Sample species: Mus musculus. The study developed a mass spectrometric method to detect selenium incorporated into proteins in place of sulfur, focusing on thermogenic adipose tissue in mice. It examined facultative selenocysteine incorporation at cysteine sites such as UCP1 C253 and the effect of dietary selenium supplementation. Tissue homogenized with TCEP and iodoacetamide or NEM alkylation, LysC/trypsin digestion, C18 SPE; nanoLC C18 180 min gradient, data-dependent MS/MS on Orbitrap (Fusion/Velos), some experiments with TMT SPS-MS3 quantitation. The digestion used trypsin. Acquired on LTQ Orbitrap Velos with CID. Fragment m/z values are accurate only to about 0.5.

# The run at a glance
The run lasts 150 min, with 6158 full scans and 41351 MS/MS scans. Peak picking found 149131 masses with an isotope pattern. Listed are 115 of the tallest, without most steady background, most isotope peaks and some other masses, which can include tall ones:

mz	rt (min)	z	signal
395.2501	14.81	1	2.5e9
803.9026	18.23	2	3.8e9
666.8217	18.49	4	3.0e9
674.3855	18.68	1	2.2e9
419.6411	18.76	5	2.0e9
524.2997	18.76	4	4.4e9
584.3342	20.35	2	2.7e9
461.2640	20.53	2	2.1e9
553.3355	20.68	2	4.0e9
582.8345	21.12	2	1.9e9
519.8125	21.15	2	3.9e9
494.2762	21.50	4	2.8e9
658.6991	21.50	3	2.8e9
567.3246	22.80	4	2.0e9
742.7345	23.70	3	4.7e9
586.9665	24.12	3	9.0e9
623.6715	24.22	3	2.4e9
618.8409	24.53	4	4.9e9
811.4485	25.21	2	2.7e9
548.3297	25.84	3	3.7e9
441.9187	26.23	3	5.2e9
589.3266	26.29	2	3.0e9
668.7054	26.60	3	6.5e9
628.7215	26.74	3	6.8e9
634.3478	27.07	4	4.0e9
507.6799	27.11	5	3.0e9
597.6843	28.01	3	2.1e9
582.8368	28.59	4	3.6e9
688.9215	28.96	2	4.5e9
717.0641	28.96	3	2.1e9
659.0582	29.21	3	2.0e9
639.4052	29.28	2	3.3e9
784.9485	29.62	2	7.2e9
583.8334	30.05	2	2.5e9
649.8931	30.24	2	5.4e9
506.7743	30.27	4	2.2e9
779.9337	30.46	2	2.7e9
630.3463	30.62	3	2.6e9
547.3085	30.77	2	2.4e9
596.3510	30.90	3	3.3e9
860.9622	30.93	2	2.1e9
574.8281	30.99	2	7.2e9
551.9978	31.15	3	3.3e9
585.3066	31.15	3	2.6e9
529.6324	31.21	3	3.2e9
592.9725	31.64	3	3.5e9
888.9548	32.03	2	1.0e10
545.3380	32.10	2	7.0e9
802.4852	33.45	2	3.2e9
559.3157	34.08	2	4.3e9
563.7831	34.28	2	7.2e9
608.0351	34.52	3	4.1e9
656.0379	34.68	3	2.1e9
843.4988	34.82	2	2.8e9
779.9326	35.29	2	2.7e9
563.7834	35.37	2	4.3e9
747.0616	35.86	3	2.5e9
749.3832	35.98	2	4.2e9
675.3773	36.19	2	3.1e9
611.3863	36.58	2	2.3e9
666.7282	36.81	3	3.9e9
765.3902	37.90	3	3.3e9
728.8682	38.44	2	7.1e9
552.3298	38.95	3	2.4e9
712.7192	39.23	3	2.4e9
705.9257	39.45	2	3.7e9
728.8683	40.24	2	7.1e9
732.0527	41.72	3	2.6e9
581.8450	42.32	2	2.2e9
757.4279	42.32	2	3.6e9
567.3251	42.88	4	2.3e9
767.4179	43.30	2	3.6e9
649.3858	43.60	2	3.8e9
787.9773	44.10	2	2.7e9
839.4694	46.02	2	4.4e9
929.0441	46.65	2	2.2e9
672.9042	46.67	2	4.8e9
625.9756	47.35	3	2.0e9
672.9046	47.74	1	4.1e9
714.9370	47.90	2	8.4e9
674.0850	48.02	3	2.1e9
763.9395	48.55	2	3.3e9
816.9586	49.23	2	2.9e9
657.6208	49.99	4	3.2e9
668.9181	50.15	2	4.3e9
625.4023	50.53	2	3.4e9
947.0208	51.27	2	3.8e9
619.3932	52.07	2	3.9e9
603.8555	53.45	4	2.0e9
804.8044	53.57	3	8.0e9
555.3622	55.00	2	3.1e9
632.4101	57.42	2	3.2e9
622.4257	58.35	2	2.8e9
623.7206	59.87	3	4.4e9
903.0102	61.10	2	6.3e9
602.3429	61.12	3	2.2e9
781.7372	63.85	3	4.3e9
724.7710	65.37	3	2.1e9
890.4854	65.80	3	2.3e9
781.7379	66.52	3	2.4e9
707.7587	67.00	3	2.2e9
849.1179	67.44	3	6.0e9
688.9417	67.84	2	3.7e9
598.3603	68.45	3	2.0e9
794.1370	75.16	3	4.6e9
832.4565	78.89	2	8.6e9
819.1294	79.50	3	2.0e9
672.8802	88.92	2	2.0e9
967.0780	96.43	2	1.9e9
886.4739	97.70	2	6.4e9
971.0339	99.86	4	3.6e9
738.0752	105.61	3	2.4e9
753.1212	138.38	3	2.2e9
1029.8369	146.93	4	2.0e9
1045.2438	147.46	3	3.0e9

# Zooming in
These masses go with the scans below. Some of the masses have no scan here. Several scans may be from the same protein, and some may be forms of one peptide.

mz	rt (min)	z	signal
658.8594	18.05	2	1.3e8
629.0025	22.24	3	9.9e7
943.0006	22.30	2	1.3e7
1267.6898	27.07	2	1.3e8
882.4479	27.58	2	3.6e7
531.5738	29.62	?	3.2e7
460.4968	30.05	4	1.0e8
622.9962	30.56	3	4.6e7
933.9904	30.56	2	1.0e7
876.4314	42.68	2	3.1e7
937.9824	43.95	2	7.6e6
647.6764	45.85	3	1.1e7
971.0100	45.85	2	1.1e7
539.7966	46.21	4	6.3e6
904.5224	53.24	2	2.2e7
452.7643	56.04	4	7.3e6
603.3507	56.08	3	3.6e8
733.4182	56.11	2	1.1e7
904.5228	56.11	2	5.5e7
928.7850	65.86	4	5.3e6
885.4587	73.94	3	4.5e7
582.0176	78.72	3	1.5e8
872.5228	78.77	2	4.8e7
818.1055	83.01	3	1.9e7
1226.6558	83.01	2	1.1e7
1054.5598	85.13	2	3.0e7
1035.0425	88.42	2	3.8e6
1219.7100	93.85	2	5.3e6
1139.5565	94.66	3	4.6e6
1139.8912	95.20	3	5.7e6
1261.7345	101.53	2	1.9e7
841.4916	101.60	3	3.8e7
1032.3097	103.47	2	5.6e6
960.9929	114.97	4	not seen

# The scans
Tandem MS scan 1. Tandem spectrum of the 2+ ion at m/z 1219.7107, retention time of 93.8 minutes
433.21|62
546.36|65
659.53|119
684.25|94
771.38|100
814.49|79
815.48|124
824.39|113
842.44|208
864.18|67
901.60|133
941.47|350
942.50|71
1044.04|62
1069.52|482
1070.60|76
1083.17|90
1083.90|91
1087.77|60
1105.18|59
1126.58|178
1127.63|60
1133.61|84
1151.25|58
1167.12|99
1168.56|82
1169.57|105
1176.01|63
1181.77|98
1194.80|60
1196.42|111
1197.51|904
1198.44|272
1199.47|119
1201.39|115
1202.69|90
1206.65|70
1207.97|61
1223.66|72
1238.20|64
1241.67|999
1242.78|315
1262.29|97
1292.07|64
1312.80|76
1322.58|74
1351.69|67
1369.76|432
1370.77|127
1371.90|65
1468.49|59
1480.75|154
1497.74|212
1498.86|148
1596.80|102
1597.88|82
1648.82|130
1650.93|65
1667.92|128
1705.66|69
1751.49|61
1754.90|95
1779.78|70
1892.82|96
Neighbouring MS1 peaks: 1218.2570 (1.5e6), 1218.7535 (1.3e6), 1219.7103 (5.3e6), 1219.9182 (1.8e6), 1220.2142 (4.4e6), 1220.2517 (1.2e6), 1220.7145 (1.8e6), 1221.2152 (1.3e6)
Likeliest peptide: [TMT6plex]-PAASQSAVQGAPGSVLEILGK[TMT6plex], probability 0.99
From: Phenylalanine--tRNA ligase, mitochondrial (Fars2, Q99M01)
Peaks accounted for:
mz,ion
433.21,y2
546.36,y3
659.53,y4
901.60,y6
1087.77,y8
1241.67,y10
1312.80,y11
1369.76,y12
1497.74,y13
1596.80,y14
1667.92,y15
1754.90,y16
684.25,b5
771.38,b6
842.44,b7
941.47,b8
1069.52,b9
1126.58,b10
1197.51,b11
1351.69,b13
1779.78,b17
1892.82,b18
1223.66,y10-H2O
1480.75,y13-NH3
824.39,b7-H2O
814.49,a7
1169.57,a11
942.50,b8 13C
1198.44,b11 13C
1242.78,y10 13C
1370.77,y12 13C
1498.86,y13 13C
1597.88,y14 13C

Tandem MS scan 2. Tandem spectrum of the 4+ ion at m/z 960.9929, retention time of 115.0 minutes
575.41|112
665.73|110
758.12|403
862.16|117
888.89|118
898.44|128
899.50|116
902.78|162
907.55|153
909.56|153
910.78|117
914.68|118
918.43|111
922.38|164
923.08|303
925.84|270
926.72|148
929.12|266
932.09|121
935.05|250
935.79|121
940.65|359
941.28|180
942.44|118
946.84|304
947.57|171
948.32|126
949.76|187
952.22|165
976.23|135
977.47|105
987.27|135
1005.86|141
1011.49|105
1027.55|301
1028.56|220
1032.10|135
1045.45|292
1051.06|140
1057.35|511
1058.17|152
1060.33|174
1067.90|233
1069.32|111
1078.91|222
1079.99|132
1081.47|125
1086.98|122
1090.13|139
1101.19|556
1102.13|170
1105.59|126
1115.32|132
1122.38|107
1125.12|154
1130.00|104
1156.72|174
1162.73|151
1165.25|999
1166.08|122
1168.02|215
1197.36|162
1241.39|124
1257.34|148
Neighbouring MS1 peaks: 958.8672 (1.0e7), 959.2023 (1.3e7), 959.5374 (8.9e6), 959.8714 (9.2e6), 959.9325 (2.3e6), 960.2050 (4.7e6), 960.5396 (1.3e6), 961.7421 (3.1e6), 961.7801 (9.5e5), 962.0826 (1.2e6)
Likeliest peptide: no peptide assigned

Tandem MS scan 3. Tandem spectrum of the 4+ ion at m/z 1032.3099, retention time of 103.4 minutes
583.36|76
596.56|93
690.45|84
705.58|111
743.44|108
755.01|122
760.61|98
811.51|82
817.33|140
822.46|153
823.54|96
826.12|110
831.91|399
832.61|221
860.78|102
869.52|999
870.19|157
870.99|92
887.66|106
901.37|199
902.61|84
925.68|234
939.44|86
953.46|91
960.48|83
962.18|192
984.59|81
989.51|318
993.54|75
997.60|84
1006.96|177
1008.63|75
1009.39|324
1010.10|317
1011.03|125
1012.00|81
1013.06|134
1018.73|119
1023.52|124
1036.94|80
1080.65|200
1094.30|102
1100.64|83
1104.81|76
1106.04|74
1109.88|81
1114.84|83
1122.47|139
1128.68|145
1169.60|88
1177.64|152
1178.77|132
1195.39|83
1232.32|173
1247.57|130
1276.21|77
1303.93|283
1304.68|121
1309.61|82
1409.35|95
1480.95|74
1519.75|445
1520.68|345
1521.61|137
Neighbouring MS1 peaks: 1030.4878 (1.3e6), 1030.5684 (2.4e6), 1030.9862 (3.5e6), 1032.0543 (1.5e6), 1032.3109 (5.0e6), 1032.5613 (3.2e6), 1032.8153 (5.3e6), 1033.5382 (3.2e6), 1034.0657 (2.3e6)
Likeliest peptide: [TMT6plex]-GLK[TMT6plex]PVPDDEVIDLYGGTQHIPLYQMSGFYGK[TMT6plex] isolated at M+1, probability 0.98
From: 5'-nucleotidase domain containing 2 (Nt5dc2, A0A2I3BR81)
Peaks accounted for:
mz,ion
596.56,y3
743.44,y4
887.66,y6
1309.61,y9
1519.75,y11
760.61,y11++
1195.39,y19++
953.46,b5
583.36,b7++
705.58,b9++
755.01,b10++
811.51,b11++
1114.84,b17++
1247.57,b19++
831.91,b19+++
1303.93,b20++
1036.94,b24+++
925.68,b13++ or a5
1520.68,y11 13C

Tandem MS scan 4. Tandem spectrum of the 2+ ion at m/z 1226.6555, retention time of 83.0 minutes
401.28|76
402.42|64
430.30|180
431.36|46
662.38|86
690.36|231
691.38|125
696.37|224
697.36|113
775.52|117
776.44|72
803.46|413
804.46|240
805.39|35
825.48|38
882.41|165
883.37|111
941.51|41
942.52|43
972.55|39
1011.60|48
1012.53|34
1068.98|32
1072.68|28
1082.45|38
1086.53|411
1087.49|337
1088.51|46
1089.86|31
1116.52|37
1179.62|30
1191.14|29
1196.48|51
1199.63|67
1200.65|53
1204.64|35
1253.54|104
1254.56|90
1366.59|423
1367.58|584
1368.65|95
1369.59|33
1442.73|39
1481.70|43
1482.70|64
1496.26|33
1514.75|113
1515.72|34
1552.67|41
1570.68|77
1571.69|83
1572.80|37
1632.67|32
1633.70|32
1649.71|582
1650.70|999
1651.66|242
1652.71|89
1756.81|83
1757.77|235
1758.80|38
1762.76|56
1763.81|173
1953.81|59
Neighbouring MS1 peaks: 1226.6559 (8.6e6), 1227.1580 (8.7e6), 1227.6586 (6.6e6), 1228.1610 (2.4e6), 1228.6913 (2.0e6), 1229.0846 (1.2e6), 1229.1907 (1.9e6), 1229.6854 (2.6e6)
Likeliest peptide: [TMT6plex]-SLPYLPADIGNAEGEPVVPER, probability 0.99
From: Ganglioside-induced differentiation-associated protein 2 (Gdap2, Q9DBL2)
Peaks accounted for:
mz,ion
401.28,y3
696.37,y6
882.41,y8
1011.60,y9
1082.45,y10
1196.48,y11
1253.54,y12
1366.59,y13
1481.70,y14
1649.71,y16
1762.76,y17
430.30,b2
690.36,b4
803.46,b5
1086.53,b8
1199.63,b9
1570.68,b13
1756.81,b15
1179.62,y11-NH3
1632.67,y16-NH3
662.38,a4
775.52,a5
431.36,b2 13C
691.38,b4 13C
697.36,y6 13C
804.46,b5 13C
883.37,y8 13C
1012.53,y9 13C
1087.49,b8 13C
1200.65,b9 13C
1254.56,y12 13C
1571.69,b13 13C
1633.70,y16-NH3 13C

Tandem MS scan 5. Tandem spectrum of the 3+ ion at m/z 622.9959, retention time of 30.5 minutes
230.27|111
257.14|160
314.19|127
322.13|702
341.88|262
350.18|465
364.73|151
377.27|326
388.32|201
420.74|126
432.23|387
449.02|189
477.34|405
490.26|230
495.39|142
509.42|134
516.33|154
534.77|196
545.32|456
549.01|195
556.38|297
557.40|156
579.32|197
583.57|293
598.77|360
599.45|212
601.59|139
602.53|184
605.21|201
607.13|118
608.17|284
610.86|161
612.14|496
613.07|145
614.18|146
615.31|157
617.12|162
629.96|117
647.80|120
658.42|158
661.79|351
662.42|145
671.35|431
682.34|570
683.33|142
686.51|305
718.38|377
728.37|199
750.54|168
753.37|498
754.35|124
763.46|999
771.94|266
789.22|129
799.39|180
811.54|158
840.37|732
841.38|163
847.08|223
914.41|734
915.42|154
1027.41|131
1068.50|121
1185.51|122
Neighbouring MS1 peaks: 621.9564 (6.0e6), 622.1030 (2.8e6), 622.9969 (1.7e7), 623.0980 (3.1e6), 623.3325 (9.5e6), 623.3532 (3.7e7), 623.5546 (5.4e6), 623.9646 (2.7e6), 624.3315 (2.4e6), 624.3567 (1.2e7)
Likeliest peptide: [TMT6plex]-SAPADGADLSAHLWAR, probability 0.99
From: 5'-nucleotidase domain containing 2 (Nt5dc2, A0A2I3BR81)
Peaks accounted for:
mz,ion
432.23,y3
545.32,y4
682.34,y5
341.88,y5++
753.37,y6
377.27,y6++
840.37,y7
420.74,y7++
477.34,y8++
1068.50,y9
534.77,y9++
598.77,y11++
388.32,b2
556.38,b4
671.35,b5
728.37,b6
799.39,b7
914.41,b8
1027.41,b9
1185.51,b11
661.79,b12++
718.38,b13++
811.54,b14++
847.08,b15++
617.12,precursor-H2O+++
683.33,y5 13C
754.35,y6 13C
841.38,y7 13C
915.42,b8 13C

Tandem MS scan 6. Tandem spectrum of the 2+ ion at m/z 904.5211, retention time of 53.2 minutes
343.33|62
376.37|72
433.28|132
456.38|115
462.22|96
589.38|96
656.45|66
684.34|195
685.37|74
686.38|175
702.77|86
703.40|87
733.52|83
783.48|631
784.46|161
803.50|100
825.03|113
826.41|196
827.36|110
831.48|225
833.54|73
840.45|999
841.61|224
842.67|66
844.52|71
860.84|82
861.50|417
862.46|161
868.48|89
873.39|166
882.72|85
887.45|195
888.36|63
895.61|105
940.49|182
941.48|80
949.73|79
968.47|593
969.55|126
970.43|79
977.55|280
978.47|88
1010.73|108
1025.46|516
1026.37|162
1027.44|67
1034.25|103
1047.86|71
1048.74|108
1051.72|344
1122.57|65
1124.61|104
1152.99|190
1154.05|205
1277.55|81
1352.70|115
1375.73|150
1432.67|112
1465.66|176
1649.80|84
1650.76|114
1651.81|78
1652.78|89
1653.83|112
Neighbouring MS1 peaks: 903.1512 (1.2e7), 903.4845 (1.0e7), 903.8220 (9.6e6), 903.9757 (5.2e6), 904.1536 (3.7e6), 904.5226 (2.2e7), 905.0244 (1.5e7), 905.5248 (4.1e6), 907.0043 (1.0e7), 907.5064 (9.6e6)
Likeliest peptide: [TMT6plex]-ILC[Nethylmaleimide]FHGPPGVGK[TMT6plex], probability 0.99
From: Lon protease homolog, mitochondrial (Lonp1, Q8CGK3)
Peaks accounted for:
mz,ion
376.37,y1
433.28,y2
589.38,y4
686.38,y5
783.48,y6
840.45,y7
977.55,y8
1124.61,y9
1352.70,y10
1465.66,y11
733.52,y11++
343.33,b1
456.38,b2
684.34,b3
831.48,b4
968.47,b5
1025.46,b6
1122.57,b7
1375.73,b10
1432.67,b11
656.45,a3
803.50,a4
940.49,a5
895.61,precursor-H2O++
685.37,b3 13C
784.46,y6 13C
841.61,y7 13C
969.55,b5 13C
978.47,y8 13C
1026.37,b6 13C

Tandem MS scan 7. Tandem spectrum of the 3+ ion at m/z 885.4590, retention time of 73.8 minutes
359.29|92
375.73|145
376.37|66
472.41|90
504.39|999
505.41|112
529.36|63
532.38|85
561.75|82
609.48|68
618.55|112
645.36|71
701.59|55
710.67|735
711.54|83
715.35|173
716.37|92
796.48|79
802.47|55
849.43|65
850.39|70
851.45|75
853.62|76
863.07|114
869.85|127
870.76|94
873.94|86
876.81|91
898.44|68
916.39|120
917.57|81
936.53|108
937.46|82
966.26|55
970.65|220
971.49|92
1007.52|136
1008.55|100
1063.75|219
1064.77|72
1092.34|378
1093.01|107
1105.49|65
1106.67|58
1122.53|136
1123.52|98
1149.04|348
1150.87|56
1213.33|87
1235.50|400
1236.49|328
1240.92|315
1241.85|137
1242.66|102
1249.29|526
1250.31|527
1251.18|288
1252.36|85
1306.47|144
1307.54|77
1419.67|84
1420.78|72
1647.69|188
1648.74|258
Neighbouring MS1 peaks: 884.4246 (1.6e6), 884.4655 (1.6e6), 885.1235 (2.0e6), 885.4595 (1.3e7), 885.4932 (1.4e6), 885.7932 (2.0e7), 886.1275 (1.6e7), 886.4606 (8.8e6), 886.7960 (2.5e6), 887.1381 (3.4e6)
Likeliest peptide: [TMT6plex]-ELGGESNFGDALLDAGESMK[TMT6plex]R, probability 0.99
From: Endophilin-A2 (Sh3gl1, Q62419)
Peaks accounted for:
mz,ion
532.38,y2
375.73,y4++
936.53,y6
1007.52,y7
504.39,y7++
1122.53,y8
561.75,y8++
796.48,y13++
869.85,y14++
970.65,y16++
1063.75,y18++
1092.34,y19++
1149.04,y20++
359.29,b1
529.36,b3
715.35,b5
802.47,b6
916.39,b7
1306.47,b11
1647.69,b14
1240.92,b20++
1105.49,y8-NH3
898.44,b7-H2O
710.67,y11++ or b12++
1235.50,y9 or b10
1419.67,y11 or b12
716.37,b5 13C
917.57,b7 13C
937.46,y6 13C
1008.55,y7 13C
1106.67,y8-NH3 13C
1123.52,y8 13C
1307.54,b11 13C

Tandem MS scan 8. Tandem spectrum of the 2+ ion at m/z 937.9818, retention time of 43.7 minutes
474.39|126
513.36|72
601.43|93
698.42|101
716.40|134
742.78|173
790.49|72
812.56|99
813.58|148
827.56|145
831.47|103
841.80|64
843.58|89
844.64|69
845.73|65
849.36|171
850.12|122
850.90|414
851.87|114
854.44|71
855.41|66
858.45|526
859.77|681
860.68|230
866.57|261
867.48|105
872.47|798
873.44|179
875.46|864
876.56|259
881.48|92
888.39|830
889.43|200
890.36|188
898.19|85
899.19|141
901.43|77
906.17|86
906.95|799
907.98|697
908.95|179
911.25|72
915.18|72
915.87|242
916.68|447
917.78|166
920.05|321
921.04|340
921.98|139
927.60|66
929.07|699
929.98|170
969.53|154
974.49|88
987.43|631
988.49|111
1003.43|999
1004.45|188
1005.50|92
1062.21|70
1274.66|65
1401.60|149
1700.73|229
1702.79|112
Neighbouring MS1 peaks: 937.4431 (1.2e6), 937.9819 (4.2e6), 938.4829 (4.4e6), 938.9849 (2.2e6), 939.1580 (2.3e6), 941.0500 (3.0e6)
Likeliest peptide: [TMT6plex]-TC[Nethylmaleimide]TLDDLREGIER, probability 0.90
From: Intermembrane lipid transfer protein VPS13C (Vps13c, Q8BX70)
Peaks accounted for:
mz,ion
474.39,y4
872.47,y7
987.43,y8
888.39,b5
1003.43,b6
1401.60,b9
1700.73,b12
850.90,b12++
854.44,y7-H2O
969.53,y8-H2O
929.07,precursor-H2O++
873.44,y7 13C
889.43,b5 13C
988.49,y8 13C
1004.45,b6 13C

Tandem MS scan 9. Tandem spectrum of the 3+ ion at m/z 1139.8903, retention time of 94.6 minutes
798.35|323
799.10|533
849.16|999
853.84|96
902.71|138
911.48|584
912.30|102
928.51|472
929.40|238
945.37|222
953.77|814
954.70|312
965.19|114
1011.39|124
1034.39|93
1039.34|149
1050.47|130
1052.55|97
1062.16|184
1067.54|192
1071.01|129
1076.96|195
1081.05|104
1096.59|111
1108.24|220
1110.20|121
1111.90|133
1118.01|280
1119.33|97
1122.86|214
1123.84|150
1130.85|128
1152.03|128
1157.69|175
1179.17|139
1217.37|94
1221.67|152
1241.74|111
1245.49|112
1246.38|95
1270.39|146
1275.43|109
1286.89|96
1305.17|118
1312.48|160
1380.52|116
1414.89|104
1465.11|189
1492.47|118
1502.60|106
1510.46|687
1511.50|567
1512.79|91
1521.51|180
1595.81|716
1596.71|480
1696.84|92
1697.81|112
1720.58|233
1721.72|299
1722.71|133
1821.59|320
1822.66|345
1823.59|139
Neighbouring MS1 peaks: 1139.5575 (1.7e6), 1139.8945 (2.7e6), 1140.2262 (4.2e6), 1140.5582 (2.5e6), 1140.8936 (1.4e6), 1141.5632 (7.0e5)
Likeliest peptide: [TMT6plex]-ASGDYDNDC[Nethylmaleimide]TNPITPLC[Nethylmaleimide]TQPDQVIK[TMT6plex] isolated at M+1, probability 0.70; [TMT6plex]-ASGDYDNDC[Nethylmaleimide]TN[Deamidated]PITPLC[Nethylmaleimide]TQPDQVIK[TMT6plex], probability 0.20
From: WD repeat-containing protein 48 (Wdr48, Q8BH57)
Peaks accounted for (best match):
mz,ion
928.51,y6
1157.69,y8
1595.81,y11
798.35,y11++
1696.84,y12
849.16,y12++
953.77,y14++
1011.39,y15++
1067.54,b8
1510.46,b11
1720.58,b13
1821.59,b14
911.48,b14++
1130.85,b17++
1414.89,b22++
1521.51,b24++
1492.47,b11-H2O
929.40,y6 13C
1511.50,b11 13C
1596.71,y11 13C
1697.81,y12 13C
1721.72,b13 13C
1822.66,b14 13C

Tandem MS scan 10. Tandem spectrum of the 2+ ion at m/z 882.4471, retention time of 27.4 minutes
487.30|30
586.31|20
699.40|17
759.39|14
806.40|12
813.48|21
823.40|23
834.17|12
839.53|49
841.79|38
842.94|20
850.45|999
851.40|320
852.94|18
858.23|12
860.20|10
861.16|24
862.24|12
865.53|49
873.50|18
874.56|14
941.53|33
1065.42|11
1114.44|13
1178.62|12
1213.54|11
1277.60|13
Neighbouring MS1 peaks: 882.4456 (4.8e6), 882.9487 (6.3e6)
Likeliest peptide: [TMT6plex]-AGEVINQPMM[Oxidation]MAAR, probability 0.30; [TMT6plex]-AGEVINQPMMM[Oxidation]AAR, probability 0.30; [TMT6plex]-AGEVINQPM[Oxidation]MMAAR, probability 0.25
From: Vinculin (Vcl, Q64727)
Peaks accounted for (best match):
mz,ion
823.40,y7
487.30,b3
586.31,b4
699.40,b5
813.48,b6
941.53,b7

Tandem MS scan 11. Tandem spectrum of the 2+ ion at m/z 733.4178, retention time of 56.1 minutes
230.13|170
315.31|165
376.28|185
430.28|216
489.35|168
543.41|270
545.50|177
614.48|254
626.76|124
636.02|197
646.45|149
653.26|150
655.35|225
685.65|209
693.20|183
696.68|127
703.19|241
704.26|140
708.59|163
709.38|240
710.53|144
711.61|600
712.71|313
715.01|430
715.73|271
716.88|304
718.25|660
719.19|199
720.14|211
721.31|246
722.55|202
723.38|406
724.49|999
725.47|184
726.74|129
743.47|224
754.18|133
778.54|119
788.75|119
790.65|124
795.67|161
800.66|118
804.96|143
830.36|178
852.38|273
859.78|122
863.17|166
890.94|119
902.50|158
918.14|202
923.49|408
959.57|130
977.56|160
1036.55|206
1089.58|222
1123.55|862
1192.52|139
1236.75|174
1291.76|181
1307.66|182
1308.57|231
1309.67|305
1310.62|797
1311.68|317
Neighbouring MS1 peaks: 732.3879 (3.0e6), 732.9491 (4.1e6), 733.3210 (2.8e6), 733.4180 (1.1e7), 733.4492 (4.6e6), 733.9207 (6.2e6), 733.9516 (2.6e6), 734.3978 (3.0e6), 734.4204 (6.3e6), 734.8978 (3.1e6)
Likeliest peptide: [TMT6plex]-LSLAESFTNVR, probability 0.99
From: Trafficking kinesin-binding protein 1 (Trak1, Q6PD31)
Peaks accounted for:
mz,ion
489.35,y4
723.38,y6
852.38,y7
923.49,y8
1036.55,y9
1123.55,y10
430.28,b2
543.41,b3
614.48,b4
743.47,b5
830.36,b6
977.56,b7
1192.52,b9
1291.76,b10
959.57,b7-H2O
315.31,a1
724.49,precursor-H2O++

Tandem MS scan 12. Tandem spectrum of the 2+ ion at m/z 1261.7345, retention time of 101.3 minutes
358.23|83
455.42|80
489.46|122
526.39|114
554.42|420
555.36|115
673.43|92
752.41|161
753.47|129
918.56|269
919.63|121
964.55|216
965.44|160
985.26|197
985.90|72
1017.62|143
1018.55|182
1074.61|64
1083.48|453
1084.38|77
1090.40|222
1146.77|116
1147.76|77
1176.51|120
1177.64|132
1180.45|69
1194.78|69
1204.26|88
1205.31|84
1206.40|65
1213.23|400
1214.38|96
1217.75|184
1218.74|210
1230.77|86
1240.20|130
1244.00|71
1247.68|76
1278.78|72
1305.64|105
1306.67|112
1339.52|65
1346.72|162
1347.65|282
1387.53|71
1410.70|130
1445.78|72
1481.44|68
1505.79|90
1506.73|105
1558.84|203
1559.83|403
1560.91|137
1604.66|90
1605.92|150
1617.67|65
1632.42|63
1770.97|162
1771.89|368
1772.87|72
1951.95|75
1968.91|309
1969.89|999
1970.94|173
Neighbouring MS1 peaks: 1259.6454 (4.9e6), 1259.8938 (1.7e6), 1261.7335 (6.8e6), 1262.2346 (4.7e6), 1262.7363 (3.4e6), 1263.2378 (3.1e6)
Likeliest peptide: [TMT6plex]-QPVPTPDLVEAEVGSTALLK[TMT6plex], probability 0.99
From: Cell surface glycoprotein MUC18 (Mcam, Q8R2Y2)
Peaks accounted for:
mz,ion
489.46,y2
673.43,y4
918.56,y7
1017.62,y8
1146.77,y9
1217.75,y10
1346.72,y11
1445.78,y12
1558.84,y13
1770.97,y15
1968.91,y17
985.26,y17++
1083.48,y19++
358.23,b1
455.42,b2
554.42,b3
752.41,b5
964.55,b7
1176.51,b9
1305.64,b10
1505.79,b12
1951.95,y17-NH3
526.39,a3
555.36,b3 13C
919.63,y7 13C
965.44,b7 13C
1147.76,y9 13C
1506.73,b12 13C

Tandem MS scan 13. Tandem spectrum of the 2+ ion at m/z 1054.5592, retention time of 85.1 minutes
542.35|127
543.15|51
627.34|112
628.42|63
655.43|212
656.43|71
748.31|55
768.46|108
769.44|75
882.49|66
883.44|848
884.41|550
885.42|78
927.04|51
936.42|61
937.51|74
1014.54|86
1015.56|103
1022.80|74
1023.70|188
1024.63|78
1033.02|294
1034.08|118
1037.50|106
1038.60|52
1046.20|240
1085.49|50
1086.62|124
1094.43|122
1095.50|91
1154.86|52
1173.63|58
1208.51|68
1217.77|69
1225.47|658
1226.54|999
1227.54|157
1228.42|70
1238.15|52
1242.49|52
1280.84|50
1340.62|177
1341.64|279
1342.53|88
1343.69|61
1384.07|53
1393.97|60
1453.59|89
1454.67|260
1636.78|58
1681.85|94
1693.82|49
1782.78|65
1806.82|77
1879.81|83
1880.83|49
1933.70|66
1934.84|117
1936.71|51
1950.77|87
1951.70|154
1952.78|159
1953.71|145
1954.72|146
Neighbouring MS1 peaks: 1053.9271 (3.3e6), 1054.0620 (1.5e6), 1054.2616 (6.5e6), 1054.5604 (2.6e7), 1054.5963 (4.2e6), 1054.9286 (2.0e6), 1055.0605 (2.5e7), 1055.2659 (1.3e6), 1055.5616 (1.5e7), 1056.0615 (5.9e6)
Likeliest peptide: [TMT6plex]-PTGGIIDMASSTFQGIQR, probability 0.99
From: Intermembrane lipid transfer protein VPS13C (Vps13c, Q8BX70)
Peaks accounted for:
mz,ion
748.31,y6
936.42,y8
1023.70,y9
1094.43,y10
1225.47,y11
1340.62,y12
1453.59,y13
542.35,b4
655.43,b5
768.46,b6
883.44,b7
1014.54,b8
1085.49,b9
1208.51,y11-NH3
882.49,y17-H2O++
627.34,a5
543.15,b4 13C
656.43,b5 13C
884.41,b7 13C
1024.63,y9 13C
1095.50,y10 13C

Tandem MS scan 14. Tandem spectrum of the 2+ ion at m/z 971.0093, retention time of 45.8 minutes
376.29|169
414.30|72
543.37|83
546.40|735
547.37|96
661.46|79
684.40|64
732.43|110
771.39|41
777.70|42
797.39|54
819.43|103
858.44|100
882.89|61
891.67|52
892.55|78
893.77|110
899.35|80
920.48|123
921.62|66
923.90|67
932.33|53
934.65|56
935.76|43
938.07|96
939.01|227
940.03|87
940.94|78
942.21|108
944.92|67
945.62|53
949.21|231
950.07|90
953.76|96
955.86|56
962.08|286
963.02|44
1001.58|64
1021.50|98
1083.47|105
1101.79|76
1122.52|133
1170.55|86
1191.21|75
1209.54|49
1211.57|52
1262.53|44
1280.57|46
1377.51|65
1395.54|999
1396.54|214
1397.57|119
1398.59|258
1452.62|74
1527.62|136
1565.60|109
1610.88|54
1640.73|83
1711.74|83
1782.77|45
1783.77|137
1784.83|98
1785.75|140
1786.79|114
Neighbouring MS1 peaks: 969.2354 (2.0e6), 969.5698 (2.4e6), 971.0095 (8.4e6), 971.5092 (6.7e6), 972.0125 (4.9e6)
Likeliest peptide: [TMT6plex]-AIEC[Nethylmaleimide]SYTSADGLK[TMT6plex], probability 0.99
From: 7-dehydrocholesterol reductase (Dhcr7, O88455)
Peaks accounted for:
mz,ion
376.29,y1
546.40,y3
661.46,y4
732.43,y5
819.43,y6
920.48,y7
1083.47,y8
1170.55,y9
1398.59,y10
1527.62,y11
1640.73,y12
414.30,b2
543.37,b3
771.39,b4
858.44,b5
1021.50,b6
1122.52,b7
1209.54,b8
1280.57,b9
1395.54,b10
1452.62,b11
1565.60,b12
1262.53,b9-H2O
1377.51,b10-H2O
962.08,precursor-H2O++
547.37,y3 13C
921.62,y7 13C
1396.54,b10 13C

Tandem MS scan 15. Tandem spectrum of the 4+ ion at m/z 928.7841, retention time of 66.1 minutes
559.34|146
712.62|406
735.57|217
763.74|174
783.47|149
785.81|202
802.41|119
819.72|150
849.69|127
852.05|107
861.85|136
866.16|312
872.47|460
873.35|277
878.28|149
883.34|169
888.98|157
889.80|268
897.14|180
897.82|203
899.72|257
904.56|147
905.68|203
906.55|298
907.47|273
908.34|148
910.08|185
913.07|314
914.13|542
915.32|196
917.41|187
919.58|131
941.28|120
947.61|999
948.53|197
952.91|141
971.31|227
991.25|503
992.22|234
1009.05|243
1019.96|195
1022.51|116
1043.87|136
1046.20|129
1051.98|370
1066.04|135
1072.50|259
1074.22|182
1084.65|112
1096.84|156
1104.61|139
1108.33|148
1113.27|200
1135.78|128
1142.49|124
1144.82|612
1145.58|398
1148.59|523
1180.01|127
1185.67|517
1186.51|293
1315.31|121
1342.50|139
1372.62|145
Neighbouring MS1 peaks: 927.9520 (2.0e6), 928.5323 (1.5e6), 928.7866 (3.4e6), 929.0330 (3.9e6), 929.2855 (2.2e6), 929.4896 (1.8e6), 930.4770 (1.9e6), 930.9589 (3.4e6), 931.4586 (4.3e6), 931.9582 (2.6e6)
Likeliest peptide: [TMT6plex]-LTDELAPPK[TMT6plex]PPLPEGEVPPPRPPPPEEK[TMT6plex] isolated at M+1, probability 0.90
From: Vinculin (Vcl, Q64727)
Peaks accounted for:
mz,ion
1022.51,y7
1372.62,y10
735.57,y11++
849.69,y13++
878.28,y14++
991.25,y16++
1144.82,y19++
947.61,y22+++
1051.98,y25+++
559.34,b3
872.47,b6
712.62,b9++
866.16,b12++
1072.50,b16++
783.47,b5-H2O
873.35,b6 13C

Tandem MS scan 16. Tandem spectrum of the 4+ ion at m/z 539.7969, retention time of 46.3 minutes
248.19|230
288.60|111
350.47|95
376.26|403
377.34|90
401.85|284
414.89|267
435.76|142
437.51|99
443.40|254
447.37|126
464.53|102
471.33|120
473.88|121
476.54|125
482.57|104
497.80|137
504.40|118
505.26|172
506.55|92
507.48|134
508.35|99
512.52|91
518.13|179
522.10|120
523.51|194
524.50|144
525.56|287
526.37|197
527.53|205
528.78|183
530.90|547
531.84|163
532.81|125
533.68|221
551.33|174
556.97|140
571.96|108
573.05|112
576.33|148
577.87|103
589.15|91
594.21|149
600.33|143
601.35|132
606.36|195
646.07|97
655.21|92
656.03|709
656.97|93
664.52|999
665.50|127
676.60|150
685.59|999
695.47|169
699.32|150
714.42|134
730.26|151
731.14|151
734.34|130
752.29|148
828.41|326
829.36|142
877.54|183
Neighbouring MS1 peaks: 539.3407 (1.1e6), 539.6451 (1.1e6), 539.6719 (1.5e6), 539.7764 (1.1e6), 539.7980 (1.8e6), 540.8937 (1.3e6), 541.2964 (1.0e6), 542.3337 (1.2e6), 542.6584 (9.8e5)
Likeliest peptide: [TMT6plex]-QLEVEPEGLEPEAEK[TMT6plex] isolated at M+1, probability 0.99
From: Lon protease homolog, mitochondrial (Lonp1, Q8CGK3)
Peaks accounted for:
mz,ion
376.26,y1
505.26,y2
576.33,y3
551.33,y8++
664.52,y10++
471.33,b2
600.33,b3
699.32,b4
828.41,b5
377.34,y1 13C
829.36,b5 13C

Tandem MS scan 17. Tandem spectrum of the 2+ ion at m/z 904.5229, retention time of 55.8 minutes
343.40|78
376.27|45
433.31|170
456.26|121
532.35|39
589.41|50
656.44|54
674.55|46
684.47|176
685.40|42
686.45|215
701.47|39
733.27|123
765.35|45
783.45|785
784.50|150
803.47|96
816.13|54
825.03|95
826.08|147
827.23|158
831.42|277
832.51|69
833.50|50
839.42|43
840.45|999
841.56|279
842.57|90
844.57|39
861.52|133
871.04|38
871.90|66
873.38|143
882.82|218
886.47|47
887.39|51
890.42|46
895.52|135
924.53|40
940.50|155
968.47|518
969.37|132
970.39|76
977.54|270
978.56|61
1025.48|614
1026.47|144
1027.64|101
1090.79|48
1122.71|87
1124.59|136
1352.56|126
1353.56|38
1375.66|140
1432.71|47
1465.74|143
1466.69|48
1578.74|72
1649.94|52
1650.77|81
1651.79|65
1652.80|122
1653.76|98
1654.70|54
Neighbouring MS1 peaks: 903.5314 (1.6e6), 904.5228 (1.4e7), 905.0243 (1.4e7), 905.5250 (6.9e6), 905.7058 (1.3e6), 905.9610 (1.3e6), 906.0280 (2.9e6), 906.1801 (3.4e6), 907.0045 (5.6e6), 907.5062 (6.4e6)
Same precursor as scan 6, but 3 min later. The peaks in common include scan 6's y5, y6, y7, y8, y9, y10, y11 and y11++.
Likeliest peptide: [TMT6plex]-ILC[Nethylmaleimide]FHGPPGVGK[TMT6plex], probability 0.99
From: Lon protease homolog, mitochondrial (Lonp1, Q8CGK3)
Peaks accounted for:
mz,ion
376.27,y1
433.31,y2
532.35,y3
589.41,y4
686.45,y5
783.45,y6
840.45,y7
977.54,y8
1124.59,y9
1352.56,y10
1465.74,y11
733.27,y11++
343.40,b1
456.26,b2
684.47,b3
831.42,b4
968.47,b5
1025.48,b6
1375.66,b10
1432.71,b11
765.35,y6-H2O
656.44,a3
803.47,a4
940.50,a5
895.52,precursor-H2O++
685.40,b3 13C
784.50,y6 13C
832.51,b4 13C
841.56,y7 13C
969.37,b5 13C
978.56,y8 13C
1026.47,b6 13C
1353.56,y10 13C
1466.69,y11 13C

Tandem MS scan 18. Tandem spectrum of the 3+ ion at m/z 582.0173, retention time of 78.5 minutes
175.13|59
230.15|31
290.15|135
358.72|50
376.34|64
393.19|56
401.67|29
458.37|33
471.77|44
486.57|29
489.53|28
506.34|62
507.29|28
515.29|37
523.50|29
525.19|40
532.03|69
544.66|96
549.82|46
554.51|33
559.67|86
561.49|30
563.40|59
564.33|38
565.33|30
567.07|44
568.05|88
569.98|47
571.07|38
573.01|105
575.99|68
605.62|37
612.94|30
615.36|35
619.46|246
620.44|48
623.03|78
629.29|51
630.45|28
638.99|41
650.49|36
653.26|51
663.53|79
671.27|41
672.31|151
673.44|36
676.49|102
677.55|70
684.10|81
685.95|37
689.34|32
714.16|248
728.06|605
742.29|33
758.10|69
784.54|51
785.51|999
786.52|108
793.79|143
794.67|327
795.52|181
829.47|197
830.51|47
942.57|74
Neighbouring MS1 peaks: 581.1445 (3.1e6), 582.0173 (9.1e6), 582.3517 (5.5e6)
Likeliest peptide: [TMT6plex]-YLLPLILGGREDR, probability 0.99
From: Peroxisomal membrane protein PEX14 (Pex14, Q9R0A0)
Peaks accounted for:
mz,ion
175.13,y1
290.15,y2
689.34,y6
401.67,y7++
458.37,y8++
563.40,y10++
676.49,y12++
393.19,b1
506.34,b2
619.46,b3
829.47,b5
942.57,b6
663.53,b10++
728.06,b11++
785.51,b12++
672.31,y6-NH3
507.29,b2 13C
620.44,b3 13C
673.44,y6-NH3 13C
830.51,b5 13C

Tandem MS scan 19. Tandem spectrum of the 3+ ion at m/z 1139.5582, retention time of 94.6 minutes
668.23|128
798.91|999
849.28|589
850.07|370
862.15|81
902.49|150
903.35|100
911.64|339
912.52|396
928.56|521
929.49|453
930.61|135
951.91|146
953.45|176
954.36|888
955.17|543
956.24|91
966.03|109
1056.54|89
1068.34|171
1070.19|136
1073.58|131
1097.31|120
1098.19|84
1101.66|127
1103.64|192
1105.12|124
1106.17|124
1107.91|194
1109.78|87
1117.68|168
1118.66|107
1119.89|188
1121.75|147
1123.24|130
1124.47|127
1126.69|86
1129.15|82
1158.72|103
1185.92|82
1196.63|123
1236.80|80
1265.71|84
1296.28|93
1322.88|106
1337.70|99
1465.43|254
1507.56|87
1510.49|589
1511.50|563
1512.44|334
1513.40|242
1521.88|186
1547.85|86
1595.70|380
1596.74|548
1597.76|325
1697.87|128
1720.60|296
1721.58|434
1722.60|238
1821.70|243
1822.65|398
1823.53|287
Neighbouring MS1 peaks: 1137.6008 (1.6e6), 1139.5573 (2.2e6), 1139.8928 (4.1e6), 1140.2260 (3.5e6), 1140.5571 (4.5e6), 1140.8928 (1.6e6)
Likeliest peptide: [TMT6plex]-ASGDYDNDC[Nethylmaleimide]TNPITPLC[Nethylmaleimide]TQPDQVIK[TMT6plex], probability 0.60
From: WD repeat-containing protein 48 (Wdr48, Q8BH57), if the peptide is right
Peaks accounted for:
mz,ion
928.56,y6
1056.54,y7
1595.70,y11
849.28,y12++
954.36,y14++
1510.49,b11
1720.60,b13
1821.70,b14
911.64,b14++
902.49,b14-H2O++
1236.80,b19-NH3++
1511.50,b11 13C

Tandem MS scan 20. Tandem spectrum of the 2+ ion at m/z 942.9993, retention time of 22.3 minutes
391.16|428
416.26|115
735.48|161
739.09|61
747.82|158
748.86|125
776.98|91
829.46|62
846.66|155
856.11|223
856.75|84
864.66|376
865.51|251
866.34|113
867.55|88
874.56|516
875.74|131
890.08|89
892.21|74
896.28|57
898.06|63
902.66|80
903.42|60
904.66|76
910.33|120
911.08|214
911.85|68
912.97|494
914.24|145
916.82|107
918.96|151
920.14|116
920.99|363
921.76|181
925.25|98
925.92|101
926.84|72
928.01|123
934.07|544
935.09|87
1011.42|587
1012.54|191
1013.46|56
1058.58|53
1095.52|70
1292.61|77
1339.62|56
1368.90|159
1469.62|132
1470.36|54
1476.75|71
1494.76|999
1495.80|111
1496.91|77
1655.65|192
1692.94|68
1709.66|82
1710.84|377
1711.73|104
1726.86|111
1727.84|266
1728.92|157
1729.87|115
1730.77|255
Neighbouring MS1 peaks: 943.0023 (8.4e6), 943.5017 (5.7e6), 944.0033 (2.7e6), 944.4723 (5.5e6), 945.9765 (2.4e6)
Likeliest peptide: [TMT6plex]-WTK[TMT6plex]PSSFSDSER, probability 0.99
From: LEM domain-containing protein 2 (Lemd2, Q6DVA0)
Peaks accounted for:
mz,ion
391.16,y3
914.24,y8
1011.42,y9
1469.62,y11
735.48,y11++
416.26,b1
874.56,b3
1058.58,b5
1292.61,b7
1494.76,b9
1710.84,b11
856.11,b11++
896.28,y8-H2O
1476.75,b9-H2O
1692.94,b11-H2O
846.66,a3
934.07,precursor-H2O++
875.74,b3 13C
1012.54,y9 13C
1495.80,b9 13C
1711.73,b11 13C

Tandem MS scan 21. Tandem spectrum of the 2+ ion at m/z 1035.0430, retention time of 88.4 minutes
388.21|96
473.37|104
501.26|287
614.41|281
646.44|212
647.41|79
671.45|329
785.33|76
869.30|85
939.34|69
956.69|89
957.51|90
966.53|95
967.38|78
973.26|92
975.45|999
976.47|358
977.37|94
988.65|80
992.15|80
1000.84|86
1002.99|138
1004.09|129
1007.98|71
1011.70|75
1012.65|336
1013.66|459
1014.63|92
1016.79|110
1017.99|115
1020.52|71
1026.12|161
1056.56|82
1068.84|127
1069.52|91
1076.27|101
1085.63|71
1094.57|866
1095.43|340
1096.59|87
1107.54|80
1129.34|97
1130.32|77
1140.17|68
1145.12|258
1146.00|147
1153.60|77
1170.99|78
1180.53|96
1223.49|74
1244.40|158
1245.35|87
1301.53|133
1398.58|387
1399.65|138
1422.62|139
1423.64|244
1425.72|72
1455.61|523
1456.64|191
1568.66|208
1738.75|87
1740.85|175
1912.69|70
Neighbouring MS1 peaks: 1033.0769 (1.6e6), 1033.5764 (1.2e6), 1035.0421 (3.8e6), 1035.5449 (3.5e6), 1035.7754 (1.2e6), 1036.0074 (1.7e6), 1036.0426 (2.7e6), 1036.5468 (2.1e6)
Likeliest peptide: [TMT6plex]-TGLLGPGPGDGC[Nethylmaleimide]FTLPGR, probability 0.99
From: Splicing regulator ARVCF (Arvcf, P98203)
Peaks accounted for:
mz,ion
975.45,y8
1244.40,y11
1301.53,y12
1398.58,y13
1455.61,y14
1568.66,y15
785.33,y15++
1738.75,y17
388.21,b2
501.26,b3
614.41,b4
671.45,b5
1094.57,b10
1740.85,b15
473.37,a3
1026.12,precursor-H2O++
976.47,y8 13C
1095.43,b10 13C
1245.35,y11 13C
1399.65,y13 13C
1456.64,y14 13C

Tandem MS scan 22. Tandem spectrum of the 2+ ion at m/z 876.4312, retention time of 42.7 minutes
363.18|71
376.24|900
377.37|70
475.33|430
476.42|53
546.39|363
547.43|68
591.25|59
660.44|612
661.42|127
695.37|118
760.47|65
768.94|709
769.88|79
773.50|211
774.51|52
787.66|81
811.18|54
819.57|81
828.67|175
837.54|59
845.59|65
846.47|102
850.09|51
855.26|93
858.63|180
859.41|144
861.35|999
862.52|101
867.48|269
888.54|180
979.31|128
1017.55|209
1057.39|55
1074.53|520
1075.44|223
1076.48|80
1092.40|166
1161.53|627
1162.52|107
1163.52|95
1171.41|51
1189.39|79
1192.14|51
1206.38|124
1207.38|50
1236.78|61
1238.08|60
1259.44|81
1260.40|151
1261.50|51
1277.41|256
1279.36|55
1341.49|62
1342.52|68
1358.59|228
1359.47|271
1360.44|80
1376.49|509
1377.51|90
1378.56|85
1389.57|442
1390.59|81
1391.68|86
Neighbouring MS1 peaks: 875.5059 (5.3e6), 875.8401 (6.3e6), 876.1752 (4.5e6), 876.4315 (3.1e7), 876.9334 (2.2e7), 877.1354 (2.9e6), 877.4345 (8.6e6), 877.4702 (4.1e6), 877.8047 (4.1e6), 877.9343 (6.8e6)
Likeliest peptide: unassigned

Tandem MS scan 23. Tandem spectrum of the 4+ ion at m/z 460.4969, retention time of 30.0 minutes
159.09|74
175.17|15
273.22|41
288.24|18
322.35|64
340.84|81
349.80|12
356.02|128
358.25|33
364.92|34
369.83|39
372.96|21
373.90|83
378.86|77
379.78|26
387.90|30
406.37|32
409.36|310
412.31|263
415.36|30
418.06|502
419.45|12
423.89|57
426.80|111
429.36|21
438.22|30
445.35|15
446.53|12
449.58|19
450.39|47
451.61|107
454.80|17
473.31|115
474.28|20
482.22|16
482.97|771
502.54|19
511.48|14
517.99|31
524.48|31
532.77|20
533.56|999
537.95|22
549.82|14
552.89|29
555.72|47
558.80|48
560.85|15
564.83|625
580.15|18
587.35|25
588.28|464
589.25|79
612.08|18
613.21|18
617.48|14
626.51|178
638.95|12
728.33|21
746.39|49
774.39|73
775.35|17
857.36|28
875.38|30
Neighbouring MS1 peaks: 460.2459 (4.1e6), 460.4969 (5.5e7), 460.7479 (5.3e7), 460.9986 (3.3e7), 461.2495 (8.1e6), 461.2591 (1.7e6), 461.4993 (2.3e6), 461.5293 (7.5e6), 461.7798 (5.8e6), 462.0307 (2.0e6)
Likeliest peptide: none found

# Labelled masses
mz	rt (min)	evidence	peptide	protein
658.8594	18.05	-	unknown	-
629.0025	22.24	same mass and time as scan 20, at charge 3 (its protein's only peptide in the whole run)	[TMT6plex]-WTK[TMT6plex]PSSFSDSER	Lemd2 (rests on one peptide)
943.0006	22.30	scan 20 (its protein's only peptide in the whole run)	[TMT6plex]-WTK[TMT6plex]PSSFSDSER	Lemd2 (rests on one peptide)
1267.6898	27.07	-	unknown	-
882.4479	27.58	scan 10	[TMT6plex]-AGEVINQPMM[Oxidation]MAAR (site uncertain)	Vcl
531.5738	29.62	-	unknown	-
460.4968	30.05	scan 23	unknown	-
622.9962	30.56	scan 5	[TMT6plex]-SAPADGADLSAHLWAR	Nt5dc2
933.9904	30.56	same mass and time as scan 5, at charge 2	[TMT6plex]-SAPADGADLSAHLWAR	Nt5dc2
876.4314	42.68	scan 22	unknown	-
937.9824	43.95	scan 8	[TMT6plex]-TC[Nethylmaleimide]TLDDLREGIER	Vps13c
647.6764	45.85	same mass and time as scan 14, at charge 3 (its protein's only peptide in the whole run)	[TMT6plex]-AIEC[Nethylmaleimide]SYTSADGLK[TMT6plex]	Dhcr7 (rests on one peptide)
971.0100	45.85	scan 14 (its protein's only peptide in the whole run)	[TMT6plex]-AIEC[Nethylmaleimide]SYTSADGLK[TMT6plex]	Dhcr7 (rests on one peptide)
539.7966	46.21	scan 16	[TMT6plex]-QLEVEPEGLEPEAEK[TMT6plex] isolated at M+1	Lonp1
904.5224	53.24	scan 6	[TMT6plex]-ILC[Nethylmaleimide]FHGPPGVGK[TMT6plex]	Lonp1
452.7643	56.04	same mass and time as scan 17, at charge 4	[TMT6plex]-ILC[Nethylmaleimide]FHGPPGVGK[TMT6plex]	Lonp1
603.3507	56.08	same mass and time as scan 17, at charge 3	[TMT6plex]-ILC[Nethylmaleimide]FHGPPGVGK[TMT6plex]	Lonp1
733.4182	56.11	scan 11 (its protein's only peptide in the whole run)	[TMT6plex]-LSLAESFTNVR	Trak1 (rests on one peptide)
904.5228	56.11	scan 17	[TMT6plex]-ILC[Nethylmaleimide]FHGPPGVGK[TMT6plex]	Lonp1
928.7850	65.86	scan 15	[TMT6plex]-LTDELAPPK[TMT6plex]PPLPEGEVPPPRPPPPEEK[TMT6plex] isolated at M+1	Vcl
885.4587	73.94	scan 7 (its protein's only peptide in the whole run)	[TMT6plex]-ELGGESNFGDALLDAGESMK[TMT6plex]R	Sh3gl1 (rests on one peptide)
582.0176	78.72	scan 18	[TMT6plex]-YLLPLILGGREDR	Pex14
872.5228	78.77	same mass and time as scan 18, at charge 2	[TMT6plex]-YLLPLILGGREDR	Pex14
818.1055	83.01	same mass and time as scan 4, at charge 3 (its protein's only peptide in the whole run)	[TMT6plex]-SLPYLPADIGNAEGEPVVPER	Gdap2 (rests on one peptide)
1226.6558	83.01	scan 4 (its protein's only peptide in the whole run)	[TMT6plex]-SLPYLPADIGNAEGEPVVPER	Gdap2 (rests on one peptide)
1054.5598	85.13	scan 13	[TMT6plex]-PTGGIIDMASSTFQGIQR	Vps13c
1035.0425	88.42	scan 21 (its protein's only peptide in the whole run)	[TMT6plex]-TGLLGPGPGDGC[Nethylmaleimide]FTLPGR	Arvcf (rests on one peptide)
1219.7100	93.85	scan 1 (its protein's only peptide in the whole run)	[TMT6plex]-PAASQSAVQGAPGSVLEILGK[TMT6plex]	Fars2 (rests on one peptide)
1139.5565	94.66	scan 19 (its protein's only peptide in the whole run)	[TMT6plex]-ASGDYDNDC[Nethylmaleimide]TNPITPLC[Nethylmaleimide]TQPDQVIK[TMT6plex] (uncertain)	Wdr48, if the peptide is right (rests on one peptide)
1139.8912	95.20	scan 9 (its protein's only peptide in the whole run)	[TMT6plex]-ASGDYDNDC[Nethylmaleimide]TNPITPLC[Nethylmaleimide]TQPDQVIK[TMT6plex] isolated at M+1 (uncertain)	Wdr48 (rests on one peptide)
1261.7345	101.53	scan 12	[TMT6plex]-QPVPTPDLVEAEVGSTALLK[TMT6plex]	Mcam
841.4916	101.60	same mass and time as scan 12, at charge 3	[TMT6plex]-QPVPTPDLVEAEVGSTALLK[TMT6plex]	Mcam
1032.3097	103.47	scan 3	[TMT6plex]-GLK[TMT6plex]PVPDDEVIDLYGGTQHIPLYQMSGFYGK[TMT6plex] isolated at M+1	Nt5dc2
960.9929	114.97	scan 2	unknown	-

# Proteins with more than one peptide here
- Scans 3 and 5: 2 peptides of 5'-nucleotidase domain containing 2 (Nt5dc2, A0A2I3BR81). These scans cover residues 49-64 and 180-210 of its 553 residues.
- Scans 6, 16 and 17: 2 peptides of Lon protease homolog, mitochondrial (Lonp1, Q8CGK3). These scans cover residues 207-221 and 507-518 of its 949 residues.
- Scans 8 and 13: 2 peptides of Intermembrane lipid transfer protein VPS13C (Vps13c, Q8BX70). These scans cover residues 1992-2004 and 3561-3578 of its 3748 residues.
- Scans 10 and 15: 2 peptides of Vinculin (Vcl, Q64727). These scans cover residues 854-881 and 890-903 of its 1066 residues.